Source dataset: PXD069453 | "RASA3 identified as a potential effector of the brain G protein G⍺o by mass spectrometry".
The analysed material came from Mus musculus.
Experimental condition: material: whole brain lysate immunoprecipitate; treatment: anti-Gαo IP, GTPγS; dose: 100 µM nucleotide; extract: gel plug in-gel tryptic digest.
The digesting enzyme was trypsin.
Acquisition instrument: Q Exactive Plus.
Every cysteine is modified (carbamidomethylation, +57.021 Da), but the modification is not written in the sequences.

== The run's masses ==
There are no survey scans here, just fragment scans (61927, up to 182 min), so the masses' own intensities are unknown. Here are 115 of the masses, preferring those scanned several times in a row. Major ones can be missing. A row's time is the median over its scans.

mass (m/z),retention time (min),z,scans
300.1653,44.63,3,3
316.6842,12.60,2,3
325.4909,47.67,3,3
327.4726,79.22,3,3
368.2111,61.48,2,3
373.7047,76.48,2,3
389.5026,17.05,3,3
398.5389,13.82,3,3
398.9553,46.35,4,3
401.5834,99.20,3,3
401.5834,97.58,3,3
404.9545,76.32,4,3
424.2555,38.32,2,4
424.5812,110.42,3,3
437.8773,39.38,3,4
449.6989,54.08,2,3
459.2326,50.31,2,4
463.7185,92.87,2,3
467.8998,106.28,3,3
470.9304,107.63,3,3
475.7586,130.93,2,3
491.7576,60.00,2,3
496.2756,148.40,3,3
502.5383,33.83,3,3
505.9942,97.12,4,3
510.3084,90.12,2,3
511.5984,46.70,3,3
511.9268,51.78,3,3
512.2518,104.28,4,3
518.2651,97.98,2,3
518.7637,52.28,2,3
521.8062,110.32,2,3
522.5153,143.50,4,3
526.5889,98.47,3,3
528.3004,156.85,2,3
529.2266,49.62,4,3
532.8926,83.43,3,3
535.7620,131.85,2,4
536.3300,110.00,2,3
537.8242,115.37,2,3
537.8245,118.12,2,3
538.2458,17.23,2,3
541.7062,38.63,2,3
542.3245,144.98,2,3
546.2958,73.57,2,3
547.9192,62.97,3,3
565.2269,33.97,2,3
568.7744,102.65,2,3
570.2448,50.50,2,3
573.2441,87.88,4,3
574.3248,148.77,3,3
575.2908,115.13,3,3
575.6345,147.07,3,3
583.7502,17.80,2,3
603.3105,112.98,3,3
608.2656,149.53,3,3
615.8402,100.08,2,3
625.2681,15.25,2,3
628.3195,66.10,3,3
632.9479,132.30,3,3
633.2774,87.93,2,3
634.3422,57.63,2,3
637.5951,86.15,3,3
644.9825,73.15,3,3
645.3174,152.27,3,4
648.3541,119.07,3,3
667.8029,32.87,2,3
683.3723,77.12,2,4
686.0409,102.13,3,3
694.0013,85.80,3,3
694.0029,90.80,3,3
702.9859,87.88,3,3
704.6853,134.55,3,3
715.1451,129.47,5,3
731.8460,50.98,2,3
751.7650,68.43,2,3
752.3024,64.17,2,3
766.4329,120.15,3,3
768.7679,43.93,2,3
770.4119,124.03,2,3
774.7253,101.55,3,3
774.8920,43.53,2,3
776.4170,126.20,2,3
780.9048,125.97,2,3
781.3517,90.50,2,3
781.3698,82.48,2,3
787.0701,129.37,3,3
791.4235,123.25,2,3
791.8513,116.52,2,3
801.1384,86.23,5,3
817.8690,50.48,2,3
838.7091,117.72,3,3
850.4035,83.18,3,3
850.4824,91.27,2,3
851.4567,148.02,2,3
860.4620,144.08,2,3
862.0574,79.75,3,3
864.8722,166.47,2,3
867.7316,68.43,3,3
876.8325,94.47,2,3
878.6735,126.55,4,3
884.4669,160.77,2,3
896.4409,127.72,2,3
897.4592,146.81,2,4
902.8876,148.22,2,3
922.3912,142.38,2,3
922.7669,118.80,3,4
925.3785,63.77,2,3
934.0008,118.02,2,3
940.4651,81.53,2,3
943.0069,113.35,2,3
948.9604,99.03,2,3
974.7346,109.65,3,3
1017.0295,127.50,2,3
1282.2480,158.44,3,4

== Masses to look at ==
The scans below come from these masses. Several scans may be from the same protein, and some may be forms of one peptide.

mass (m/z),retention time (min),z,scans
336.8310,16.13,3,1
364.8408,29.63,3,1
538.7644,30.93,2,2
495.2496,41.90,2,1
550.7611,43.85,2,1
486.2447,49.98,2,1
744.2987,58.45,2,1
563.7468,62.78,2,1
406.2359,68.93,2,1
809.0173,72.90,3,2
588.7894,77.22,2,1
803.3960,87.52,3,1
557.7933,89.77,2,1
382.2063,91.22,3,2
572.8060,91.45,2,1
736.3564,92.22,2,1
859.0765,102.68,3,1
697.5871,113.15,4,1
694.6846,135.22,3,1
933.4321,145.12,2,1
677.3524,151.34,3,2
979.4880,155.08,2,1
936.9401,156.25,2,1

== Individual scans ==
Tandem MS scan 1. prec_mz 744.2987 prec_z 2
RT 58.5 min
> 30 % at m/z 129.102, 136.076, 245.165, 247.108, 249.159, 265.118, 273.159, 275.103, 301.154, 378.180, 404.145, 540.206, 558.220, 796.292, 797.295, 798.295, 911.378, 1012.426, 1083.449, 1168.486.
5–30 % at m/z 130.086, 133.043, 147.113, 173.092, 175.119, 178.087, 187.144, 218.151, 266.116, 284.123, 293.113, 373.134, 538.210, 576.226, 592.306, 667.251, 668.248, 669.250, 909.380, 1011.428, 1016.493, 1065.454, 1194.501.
Shortlist: unidentified

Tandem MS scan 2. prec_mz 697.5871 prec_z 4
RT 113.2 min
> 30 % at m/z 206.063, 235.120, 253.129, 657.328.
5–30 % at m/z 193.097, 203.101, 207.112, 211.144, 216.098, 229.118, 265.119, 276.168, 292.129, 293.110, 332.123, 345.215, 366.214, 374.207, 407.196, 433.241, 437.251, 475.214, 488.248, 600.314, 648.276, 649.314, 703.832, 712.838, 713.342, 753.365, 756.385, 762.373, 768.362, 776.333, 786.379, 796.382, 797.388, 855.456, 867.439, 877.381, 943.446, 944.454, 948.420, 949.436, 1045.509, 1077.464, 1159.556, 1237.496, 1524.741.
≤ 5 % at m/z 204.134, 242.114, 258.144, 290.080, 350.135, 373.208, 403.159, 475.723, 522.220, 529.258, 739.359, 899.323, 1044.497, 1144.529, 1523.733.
Shortlist: none found

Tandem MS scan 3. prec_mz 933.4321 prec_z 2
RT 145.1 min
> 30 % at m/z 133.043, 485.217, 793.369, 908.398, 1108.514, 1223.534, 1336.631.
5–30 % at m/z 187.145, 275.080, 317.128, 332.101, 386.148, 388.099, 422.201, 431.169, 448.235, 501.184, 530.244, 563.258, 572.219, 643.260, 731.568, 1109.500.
Shortlist:
#1 VGCNVLDTVDMVDCLR 99%
From: Neuroligin-3 (Nlgn3, Q8BYM5)
Interpreted peaks: 448.235 y3 | 563.258 y4 | 793.369 y6 | 908.398 y7 | 1108.514 y9 | 1223.534 y10 | 1336.631 y11 | 317.128 b3 | 431.169 b4 | 530.244 b5 | 275.080 internal CN | 332.101 internal GCN | 133.043 imm(C(cam))

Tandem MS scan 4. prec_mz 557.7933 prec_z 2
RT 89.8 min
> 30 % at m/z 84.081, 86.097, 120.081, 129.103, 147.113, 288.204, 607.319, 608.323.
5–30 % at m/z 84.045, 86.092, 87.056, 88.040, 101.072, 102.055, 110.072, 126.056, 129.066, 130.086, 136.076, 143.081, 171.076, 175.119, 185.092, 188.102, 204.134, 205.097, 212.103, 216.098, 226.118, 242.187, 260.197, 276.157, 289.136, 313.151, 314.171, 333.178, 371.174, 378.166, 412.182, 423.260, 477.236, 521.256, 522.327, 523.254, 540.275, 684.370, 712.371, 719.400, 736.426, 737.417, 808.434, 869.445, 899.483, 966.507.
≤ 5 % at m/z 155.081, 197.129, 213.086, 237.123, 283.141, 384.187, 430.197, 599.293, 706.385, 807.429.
Shortlist:
#1 NTYDVVYLK 99%
From: Disks large homolog 4 (Dlg4, Q62108)
Interpreted peaks: 147.113 y1 | 260.197 y2 | 423.260 y3 | 522.327 y4 | 736.426 y6 | 899.483 y7 | 216.098 b2 | 129.103 y1-18 | 130.086 y1-17 | 242.187 y2-18 | 719.400 y6-17 | 87.056 a1 | 188.102 a2 | 314.171 internal DVV | 378.166 internal YDV | 477.236 internal YDVV | 84.081 imm(K-17) | 86.097 imm(L/I) | 88.040 imm(D) | 136.076 imm(Y)

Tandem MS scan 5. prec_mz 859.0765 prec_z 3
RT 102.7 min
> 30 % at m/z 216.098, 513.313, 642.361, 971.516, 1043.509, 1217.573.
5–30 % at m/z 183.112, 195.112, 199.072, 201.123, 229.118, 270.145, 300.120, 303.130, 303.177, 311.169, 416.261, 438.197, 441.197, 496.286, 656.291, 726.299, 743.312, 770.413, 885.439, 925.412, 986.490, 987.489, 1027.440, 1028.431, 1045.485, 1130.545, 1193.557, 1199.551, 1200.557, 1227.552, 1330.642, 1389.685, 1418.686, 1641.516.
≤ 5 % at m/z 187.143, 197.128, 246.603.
Shortlist:
#1 TNSPDLDSQSLSLSSGTDQEPLQR 99%
From: Actin-binding LIM protein 2 (Ablim2, Q8BL65)
Interpreted peaks: 303.177 y2 | 416.261 y3 | 513.313 y4 | 642.361 y5 | 770.413 y6 | 885.439 y7 | 986.490 y8 | 1043.509 y9 | 1130.545 y10 | 1217.573 y11 | 216.098 b2 | 303.130 b3 | 743.312 b7 | 496.286 y4-17 | 1199.551 y11-18 | 1200.557 y11-17 | 199.072 b2-17 | 726.299 b7-17 | 1027.440 b10-18 | 1227.552 b12-18 | 183.112 internal SL-18 | 201.123 internal SL | 229.118 internal DL | 300.120 internal SPD | 441.197 internal PDLD | 656.291 internal PDLDSQ | 987.489 y8 M+1

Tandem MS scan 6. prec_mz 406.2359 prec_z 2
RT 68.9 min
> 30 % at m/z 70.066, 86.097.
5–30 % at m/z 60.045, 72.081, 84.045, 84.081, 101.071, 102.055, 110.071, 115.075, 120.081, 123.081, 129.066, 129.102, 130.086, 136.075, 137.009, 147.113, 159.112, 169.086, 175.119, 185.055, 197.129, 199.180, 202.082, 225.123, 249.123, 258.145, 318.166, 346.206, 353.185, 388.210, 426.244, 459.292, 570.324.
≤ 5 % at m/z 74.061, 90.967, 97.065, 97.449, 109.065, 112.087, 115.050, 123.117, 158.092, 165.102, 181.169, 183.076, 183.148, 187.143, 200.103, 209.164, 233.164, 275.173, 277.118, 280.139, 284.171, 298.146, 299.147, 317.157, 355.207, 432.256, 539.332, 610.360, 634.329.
Shortlist:
#1 (-17.03)-QIQLAQK 98%
From: Hepatocyte growth factor-regulated tyrosine kinase substrate (Hgs, Q99LI8)
Interpreted peaks: 147.113 y1 | 275.173 y2 | 346.206 y3 | 459.292 y4 | 225.123 b2 | 353.185 b3 | 129.102 y1-18 | 130.086 y1-17 | 258.145 y2-17 | 570.324 y5-17 | 84.045 a1 | 197.129 a2 | 84.081 imm(K-17) | 86.097 imm(L/I) | 101.071 imm(Q)

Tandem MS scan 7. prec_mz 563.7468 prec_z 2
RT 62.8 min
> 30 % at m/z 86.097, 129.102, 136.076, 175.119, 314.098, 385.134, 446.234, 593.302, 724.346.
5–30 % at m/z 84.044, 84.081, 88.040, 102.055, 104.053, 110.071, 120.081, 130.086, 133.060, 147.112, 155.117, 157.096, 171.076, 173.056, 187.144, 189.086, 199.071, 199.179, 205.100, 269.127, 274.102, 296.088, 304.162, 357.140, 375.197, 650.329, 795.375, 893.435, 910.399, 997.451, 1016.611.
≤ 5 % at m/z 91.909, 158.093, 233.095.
Shortlist:
#1 ESDAMFAAER 99%
From: Hepatocyte growth factor-regulated tyrosine kinase substrate (Hgs, Q99LI8)
Interpreted peaks: 175.119 y1 | 304.162 y2 | 375.197 y3 | 446.234 y4 | 593.302 y5 | 724.346 y6 | 795.375 y7 | 910.399 y8 | 997.451 y9 | 158.093 y1-17 | 199.071 b2-18 | 314.098 b3-18 | 385.134 b4-18 | 102.055 a1 | 189.086 a2 | 274.102 internal SDA | 84.044 imm(E-18) | 88.040 imm(D) | 104.053 imm(M) | 120.081 imm(F)

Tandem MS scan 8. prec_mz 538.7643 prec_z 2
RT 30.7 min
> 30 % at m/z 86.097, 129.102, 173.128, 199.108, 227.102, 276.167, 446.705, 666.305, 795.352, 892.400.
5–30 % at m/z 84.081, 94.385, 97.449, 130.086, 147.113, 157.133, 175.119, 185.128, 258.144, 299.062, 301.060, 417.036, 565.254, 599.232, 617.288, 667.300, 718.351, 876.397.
Shortlist:
#1 LAPETSSDTR 99%
From: APC membrane recruitment protein 2 (Amer2, Q8CCJ4)
Interpreted peaks: 175.119 y1 | 276.167 y2 | 565.254 y5 | 666.305 y6 | 795.352 y7 | 892.400 y8 | 446.705 y8^2 | 185.128 b2 | 157.133 a2 | 199.108 internal PE-28 | 227.102 internal PE | 86.097 imm(L/I)

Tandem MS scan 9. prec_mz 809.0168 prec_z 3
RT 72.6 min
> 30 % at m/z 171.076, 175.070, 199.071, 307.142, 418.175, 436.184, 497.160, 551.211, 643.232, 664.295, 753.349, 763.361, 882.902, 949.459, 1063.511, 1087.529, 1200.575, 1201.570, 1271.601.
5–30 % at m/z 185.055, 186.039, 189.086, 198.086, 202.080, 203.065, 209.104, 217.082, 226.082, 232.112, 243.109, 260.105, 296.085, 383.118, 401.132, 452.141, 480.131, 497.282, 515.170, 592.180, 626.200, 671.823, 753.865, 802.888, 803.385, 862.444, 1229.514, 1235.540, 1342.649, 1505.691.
Shortlist: unknown

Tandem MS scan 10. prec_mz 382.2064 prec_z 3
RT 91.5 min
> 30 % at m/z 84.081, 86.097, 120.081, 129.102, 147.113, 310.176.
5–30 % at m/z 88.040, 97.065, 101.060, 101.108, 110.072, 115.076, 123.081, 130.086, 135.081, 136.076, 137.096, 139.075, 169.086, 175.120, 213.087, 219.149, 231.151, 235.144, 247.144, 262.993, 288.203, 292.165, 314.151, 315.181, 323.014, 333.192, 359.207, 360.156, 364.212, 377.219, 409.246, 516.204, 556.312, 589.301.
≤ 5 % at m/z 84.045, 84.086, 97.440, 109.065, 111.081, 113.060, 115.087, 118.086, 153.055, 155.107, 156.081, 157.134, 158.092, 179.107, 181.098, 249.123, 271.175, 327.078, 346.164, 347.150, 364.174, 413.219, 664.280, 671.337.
Shortlist:
#1 KTFPDFVYK 99%
From: Dihydropyrimidinase-related protein 4 (Dpysl4, O35098)
Interpreted peaks: 147.113 y1 | 310.176 y2 | 409.246 y3 | 556.312 y4 | 671.337 y5 | 377.219 b3 | 589.301 b5 | 129.102 y1-18 | 130.086 y1-17 | 292.165 y2-18 | 359.207 b3-18 | 101.108 a1 | 213.087 internal PD | 219.149 internal FV-28 | 247.144 internal FV | 249.123 internal TF | 360.156 internal FPD | 84.081 imm(K-17) | 88.040 imm(D) | 120.081 imm(F) | 136.076 imm(Y)

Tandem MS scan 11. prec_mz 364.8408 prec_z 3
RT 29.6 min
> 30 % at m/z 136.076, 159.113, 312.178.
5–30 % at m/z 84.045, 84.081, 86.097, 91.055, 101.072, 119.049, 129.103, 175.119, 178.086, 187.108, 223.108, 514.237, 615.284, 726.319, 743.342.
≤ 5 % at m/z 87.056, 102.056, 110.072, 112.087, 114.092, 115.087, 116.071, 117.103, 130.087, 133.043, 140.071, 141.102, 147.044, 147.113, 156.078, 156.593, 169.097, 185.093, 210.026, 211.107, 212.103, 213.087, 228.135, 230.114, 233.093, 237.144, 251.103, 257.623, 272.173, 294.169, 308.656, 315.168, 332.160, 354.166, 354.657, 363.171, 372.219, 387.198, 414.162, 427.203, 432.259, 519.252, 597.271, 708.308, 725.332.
Shortlist:
#1 YSVQTSDHR 99%
From: Fascin (Fscn1, Q61553)
Interpreted peaks: 175.119 y1 | 312.178 y2 | 156.593 y2^2 | 427.203 y3 | 514.237 y4 | 257.623 y4^2 | 615.284 y5 | 743.342 y6 | 251.103 b2 | 294.169 y2-18 | 597.271 y5-18 | 725.332 y6-18 | 726.319 y6-17 | 363.171 y6-18^2 | 233.093 b2-18 | 332.160 b3-18 | 223.108 a2 | 159.113 internal SV-28 | 169.097 internal SV-18 | 187.108 internal SV | 212.103 internal QT-18 | 228.135 internal VQ | 230.114 internal QT | 315.168 internal SVQ | 84.045 imm(Q-17) | 101.072 imm(Q) | 110.072 imm(H) | 112.087 imm(R-17) | 136.076 imm(Y)

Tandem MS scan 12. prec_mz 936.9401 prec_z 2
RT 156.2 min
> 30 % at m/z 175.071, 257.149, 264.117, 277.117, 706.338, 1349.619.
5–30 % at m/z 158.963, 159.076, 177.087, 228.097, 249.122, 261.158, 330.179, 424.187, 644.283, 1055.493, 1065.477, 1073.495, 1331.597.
Shortlist: no reliable match

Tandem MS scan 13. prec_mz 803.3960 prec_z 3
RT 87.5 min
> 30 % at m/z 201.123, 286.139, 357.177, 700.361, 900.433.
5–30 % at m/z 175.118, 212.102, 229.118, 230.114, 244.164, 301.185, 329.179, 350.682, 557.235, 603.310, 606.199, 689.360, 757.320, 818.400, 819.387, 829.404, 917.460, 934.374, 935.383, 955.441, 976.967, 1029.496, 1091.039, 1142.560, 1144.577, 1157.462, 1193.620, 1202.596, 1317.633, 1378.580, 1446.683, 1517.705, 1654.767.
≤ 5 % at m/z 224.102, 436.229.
Shortlist:
#1 DLGAVAQVHAEN(+0.98)GDIVEEEQKR 98%
From: Dihydropyrimidinase-related protein 4 (Dpysl4, O35098)
Interpreted peaks: 175.118 y1 | 689.360 y5 | 818.400 y6 | 917.460 y7 | 1202.596 y10 | 1317.633 y11 | 1446.683 y12 | 1517.705 y13 | 1654.767 y14 | 976.967 y17^2 | 229.118 b2 | 286.139 b3 | 357.177 b4 | 900.433 y7-17 | 201.123 a2 | 329.179 a4 | 436.229 internal AQVH

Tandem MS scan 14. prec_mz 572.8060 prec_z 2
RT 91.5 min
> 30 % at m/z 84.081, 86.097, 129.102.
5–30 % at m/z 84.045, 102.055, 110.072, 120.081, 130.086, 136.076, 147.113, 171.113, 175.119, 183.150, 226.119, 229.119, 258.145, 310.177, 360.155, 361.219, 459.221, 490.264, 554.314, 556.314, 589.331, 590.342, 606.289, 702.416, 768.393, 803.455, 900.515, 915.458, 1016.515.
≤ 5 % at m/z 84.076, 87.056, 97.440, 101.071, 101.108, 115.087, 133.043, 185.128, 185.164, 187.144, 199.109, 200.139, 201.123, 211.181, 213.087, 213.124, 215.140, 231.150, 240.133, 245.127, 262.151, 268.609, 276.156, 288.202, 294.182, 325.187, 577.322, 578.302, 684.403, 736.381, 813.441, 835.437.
Same neutral mass as scan 10, at another charge and at about the same time. Recurring here: scan 10's y1, y2 and y4.
Shortlist:
#1 KTFPDFVYK 99%
From: Dihydropyrimidinase-related protein 4 (Dpysl4, O35098)
Interpreted peaks: 147.113 y1 | 310.177 y2 | 556.314 y4 | 768.393 y6 | 915.458 y7 | 1016.515 y8 | 835.437 b7 | 129.102 y1-18 | 130.086 y1-17 | 213.124 b2-17 | 101.108 a1 | 360.155 internal FPD | 84.081 imm(K-17) | 120.081 imm(F) | 136.076 imm(Y)

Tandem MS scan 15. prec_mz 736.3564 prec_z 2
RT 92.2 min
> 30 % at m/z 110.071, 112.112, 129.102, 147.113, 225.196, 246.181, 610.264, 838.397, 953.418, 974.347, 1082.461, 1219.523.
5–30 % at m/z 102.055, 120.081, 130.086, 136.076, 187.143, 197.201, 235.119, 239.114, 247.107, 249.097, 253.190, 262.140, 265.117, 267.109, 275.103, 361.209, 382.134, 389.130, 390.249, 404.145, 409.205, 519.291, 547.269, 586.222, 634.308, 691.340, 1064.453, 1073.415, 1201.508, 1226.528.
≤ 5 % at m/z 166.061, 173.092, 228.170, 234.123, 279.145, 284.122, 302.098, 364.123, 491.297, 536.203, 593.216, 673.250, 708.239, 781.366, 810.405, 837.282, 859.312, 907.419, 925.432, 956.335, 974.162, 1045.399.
Shortlist: unassigned

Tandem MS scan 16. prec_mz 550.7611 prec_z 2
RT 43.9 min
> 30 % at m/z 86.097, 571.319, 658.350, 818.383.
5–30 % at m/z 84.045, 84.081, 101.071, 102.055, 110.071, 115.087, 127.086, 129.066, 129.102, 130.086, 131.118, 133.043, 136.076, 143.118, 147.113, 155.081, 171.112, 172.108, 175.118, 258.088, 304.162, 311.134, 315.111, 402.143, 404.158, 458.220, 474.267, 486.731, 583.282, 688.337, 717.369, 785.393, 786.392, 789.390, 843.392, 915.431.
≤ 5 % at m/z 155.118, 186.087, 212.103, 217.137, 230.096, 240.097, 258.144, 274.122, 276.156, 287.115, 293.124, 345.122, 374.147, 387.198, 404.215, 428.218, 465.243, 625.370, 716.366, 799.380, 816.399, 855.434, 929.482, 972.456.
Shortlist:
#1 GAGPCSPGLER 99%
From: Inositol-trisphosphate 3-kinase A (Itpka, Q8R071)
Interpreted peaks: 175.118 y1 | 304.162 y2 | 474.267 y4 | 571.319 y5 | 658.350 y6 | 818.383 y7 | 915.431 y8 | 458.220 y8^2 | 972.456 y9 | 486.731 y9^2 | 129.066 b2 | 186.087 b3 | 101.071 a2 | 127.086 internal GP-28 | 143.118 internal GL-28 | 155.081 internal GP | 171.112 internal GL | 315.111 internal GPC | 345.122 internal PCS | 402.143 internal GPCS | 84.045 imm(E-18) | 86.097 imm(L/I) | 102.055 imm(E) | 133.043 imm(C(cam))

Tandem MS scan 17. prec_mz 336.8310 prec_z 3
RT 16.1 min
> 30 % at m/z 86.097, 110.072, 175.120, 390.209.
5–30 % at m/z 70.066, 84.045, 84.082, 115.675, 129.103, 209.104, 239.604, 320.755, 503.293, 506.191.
Shortlist:
#1 HACHLSQR 98%
From: Pyridoxal-dependent decarboxylase domain-containing protein 1 (Pdxdc1, Q99K01)
Interpreted peaks: 175.120 y1 | 390.209 y3 | 503.293 y4 | 209.104 b2 | 506.191 b4 | 84.045 imm(Q-17) | 86.097 imm(L/I) | 110.072 imm(H)

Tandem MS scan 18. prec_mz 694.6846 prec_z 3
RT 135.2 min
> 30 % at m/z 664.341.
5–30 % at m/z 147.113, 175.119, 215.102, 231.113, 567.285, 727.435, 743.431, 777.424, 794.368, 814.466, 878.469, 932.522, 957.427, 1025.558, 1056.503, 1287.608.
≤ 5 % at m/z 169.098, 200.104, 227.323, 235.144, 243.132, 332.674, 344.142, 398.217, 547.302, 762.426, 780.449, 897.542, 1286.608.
Shortlist:
#1 LLDHGEEYVFTLPSAYAR selected as M+1 90%
From: Oxysterol-binding protein-related protein 10 (Osbpl10, S4R1M9)
Interpreted peaks: 175.119 y1 | 567.285 y5 | 664.341 y6 | 332.674 y6^2 | 777.424 y7 | 878.469 y8 | 794.368 b7 | 957.427 b8 | 1056.503 b9 | 1286.608 b11-18 | 1287.608 b11-18 M+1

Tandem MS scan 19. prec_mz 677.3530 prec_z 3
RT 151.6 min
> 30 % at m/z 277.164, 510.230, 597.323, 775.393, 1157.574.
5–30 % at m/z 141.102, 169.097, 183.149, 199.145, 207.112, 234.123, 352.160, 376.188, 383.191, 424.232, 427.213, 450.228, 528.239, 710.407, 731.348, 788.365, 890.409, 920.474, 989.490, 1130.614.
Shortlist:
#1 (+42.01)-AIAELGIYPAVDPLDSTSR 40%
#2 something else 60%
From: ATP synthase F(1) complex catalytic subunit beta, mitochondrial (Atp5f1b, P56480), if the peptide is right
Interpreted peaks: 450.228 y4 | 775.393 y7 | 890.409 y8 | 989.490 y9 | 1157.574 y11 | 427.213 b4 | 597.323 b6 | 710.407 b7 | 199.145 a2 | 141.102 internal PA-28 | 169.097 internal PA | 383.191 internal PAVD

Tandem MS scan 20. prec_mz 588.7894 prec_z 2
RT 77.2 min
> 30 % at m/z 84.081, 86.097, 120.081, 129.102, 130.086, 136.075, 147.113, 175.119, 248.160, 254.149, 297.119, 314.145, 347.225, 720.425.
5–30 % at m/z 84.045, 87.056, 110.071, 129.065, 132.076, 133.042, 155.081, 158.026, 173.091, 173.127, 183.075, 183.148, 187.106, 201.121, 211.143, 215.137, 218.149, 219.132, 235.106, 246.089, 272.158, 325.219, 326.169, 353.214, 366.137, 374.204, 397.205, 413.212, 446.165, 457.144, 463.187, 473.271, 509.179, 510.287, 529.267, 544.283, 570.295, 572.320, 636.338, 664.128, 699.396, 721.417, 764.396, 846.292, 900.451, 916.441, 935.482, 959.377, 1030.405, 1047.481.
Shortlist:
#1 (-17.03)-QANCPLYVTK 99%
From: Dihydropyrimidinase-related protein 4 (Dpysl4, O35098)
Interpreted peaks: 147.113 y1 | 248.160 y2 | 347.225 y3 | 510.287 y4 | 720.425 y6 | 183.075 b2 | 297.119 b3 | 457.144 b4 | 129.102 y1-18 | 130.086 y1-17 | 84.045 a1 | 155.081 a2 | 374.204 internal PLY | 473.271 internal PLYV | 84.081 imm(K-17) | 86.097 imm(L/I) | 87.056 imm(N) | 133.042 imm(C(cam)) | 136.075 imm(Y)

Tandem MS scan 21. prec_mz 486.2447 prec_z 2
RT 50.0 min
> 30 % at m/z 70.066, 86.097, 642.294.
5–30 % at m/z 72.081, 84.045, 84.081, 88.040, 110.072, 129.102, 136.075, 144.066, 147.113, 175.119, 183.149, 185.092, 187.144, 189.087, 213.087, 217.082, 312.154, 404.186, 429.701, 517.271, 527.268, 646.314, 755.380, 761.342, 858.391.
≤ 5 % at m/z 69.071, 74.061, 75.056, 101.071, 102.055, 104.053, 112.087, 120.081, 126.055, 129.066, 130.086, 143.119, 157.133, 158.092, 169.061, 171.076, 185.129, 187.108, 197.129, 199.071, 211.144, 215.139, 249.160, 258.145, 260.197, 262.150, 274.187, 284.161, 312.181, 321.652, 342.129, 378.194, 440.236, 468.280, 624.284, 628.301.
Shortlist:
#1 IPDEINDR 99%
From: Programmed cell death protein 10 (Pdcd10, Q8VE70)
Interpreted peaks: 175.119 y1 | 404.186 y3 | 517.271 y4 | 646.314 y5 | 761.342 y6 | 858.391 y7 | 429.701 y7^2 | 211.144 b2 | 158.092 y1-17 | 628.301 y5-18 | 183.149 a2 | 185.092 internal PD-28 | 213.087 internal PD | 342.129 internal PDE | 70.066 imm(P) | 84.045 imm(E-18) | 86.097 imm(L/I) | 88.040 imm(D) | 102.055 imm(E) | 112.087 imm(R-17)

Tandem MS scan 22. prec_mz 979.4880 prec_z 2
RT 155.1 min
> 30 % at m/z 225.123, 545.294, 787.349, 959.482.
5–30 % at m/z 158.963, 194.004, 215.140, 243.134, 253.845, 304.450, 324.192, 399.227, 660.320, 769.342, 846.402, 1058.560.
Shortlist:
#1 (+42.01)-ISVGSDADLVIWDPDSVK 40%
#2 something else 60%
From: Dihydropyrimidinase-related protein 2 (Dpysl2, O08553), if the peptide is right
Interpreted peaks: 545.294 y5 | 660.320 y6 | 846.402 y7 | 959.482 y8 | 1058.560 y9 | 243.134 b2 | 399.227 b4 | 787.349 b8 | 225.123 b2-18 | 324.192 b3-18 | 769.342 b8-18 | 215.140 a2

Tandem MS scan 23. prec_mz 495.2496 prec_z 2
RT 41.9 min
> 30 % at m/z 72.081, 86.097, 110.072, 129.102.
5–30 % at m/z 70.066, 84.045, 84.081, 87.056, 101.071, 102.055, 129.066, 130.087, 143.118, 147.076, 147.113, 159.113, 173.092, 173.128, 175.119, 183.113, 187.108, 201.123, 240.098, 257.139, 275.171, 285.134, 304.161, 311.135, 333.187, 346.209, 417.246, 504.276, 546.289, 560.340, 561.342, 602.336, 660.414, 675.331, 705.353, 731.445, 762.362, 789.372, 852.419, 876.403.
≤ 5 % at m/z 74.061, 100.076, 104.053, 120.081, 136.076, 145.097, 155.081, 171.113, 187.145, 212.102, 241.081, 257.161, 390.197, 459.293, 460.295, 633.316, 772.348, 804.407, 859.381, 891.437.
Shortlist:
#1 LSNEELER 99%
From: Isoleucine--tRNA ligase, cytoplasmic (Iars1, Q8BU30)
Interpreted peaks: 175.119 y1 | 304.161 y2 | 417.246 y3 | 546.289 y4 | 675.331 y5 | 789.372 y6 | 876.403 y7 | 201.123 b2 | 772.348 y6-17 | 859.381 y7-17 | 183.113 b2-18 | 173.128 a2 | 84.045 imm(E-18) | 86.097 imm(L/I) | 87.056 imm(N) | 102.055 imm(E)

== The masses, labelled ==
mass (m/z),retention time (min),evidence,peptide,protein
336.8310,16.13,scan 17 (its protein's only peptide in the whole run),HACHLSQR,Pdxdc1 (rests on one peptide)
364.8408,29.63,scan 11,YSVQTSDHR,Fscn1
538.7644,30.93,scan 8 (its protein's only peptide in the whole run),LAPETSSDTR,Amer2 (rests on one peptide)
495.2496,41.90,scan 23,LSNEELER,Iars1
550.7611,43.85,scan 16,GAGPCSPGLER,Itpka
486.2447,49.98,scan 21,IPDEINDR,Pdcd10
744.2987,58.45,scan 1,unlabelled,-
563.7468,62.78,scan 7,ESDAMFAAER,Hgs
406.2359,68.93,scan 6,(-17.03)-QIQLAQK,Hgs
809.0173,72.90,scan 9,unlabelled,-
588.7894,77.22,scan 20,(-17.03)-QANCPLYVTK,Dpysl4
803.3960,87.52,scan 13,DLGAVAQVHAEN(+0.98)GDIVEEEQKR,Dpysl4
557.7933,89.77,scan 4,NTYDVVYLK,Dlg4
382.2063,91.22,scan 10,KTFPDFVYK,Dpysl4
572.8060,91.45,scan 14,KTFPDFVYK,Dpysl4
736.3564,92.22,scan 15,unlabelled,-
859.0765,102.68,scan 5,TNSPDLDSQSLSLSSGTDQEPLQR,Ablim2
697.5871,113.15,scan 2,unlabelled,-
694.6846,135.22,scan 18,LLDHGEEYVFTLPSAYAR selected as M+1,Osbpl10
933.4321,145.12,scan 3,VGCNVLDTVDMVDCLR,Nlgn3
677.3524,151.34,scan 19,(+42.01)-AIAELGIYPAVDPLDSTSR (only a guess),"Atp5f1b, if the peptide is right"
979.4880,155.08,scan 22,(+42.01)-ISVGSDADLVIWDPDSVK (only a guess),"Dpysl2, if the peptide is right"
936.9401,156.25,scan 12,unlabelled,-

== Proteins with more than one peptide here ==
- Scans 6 and 7: 2 peptides of Hepatocyte growth factor-regulated tyrosine kinase substrate (Hgs, Q99LI8). These scans cover residues 147-156 and 505-511 of its 775 residues.
- Scans 10, 13, 14 and 20: 3 peptides of Dihydropyrimidinase-related protein 4 (Dpysl4, O35098). These scans cover residues 190-211, 245-254 and 472-480 of its 572 residues.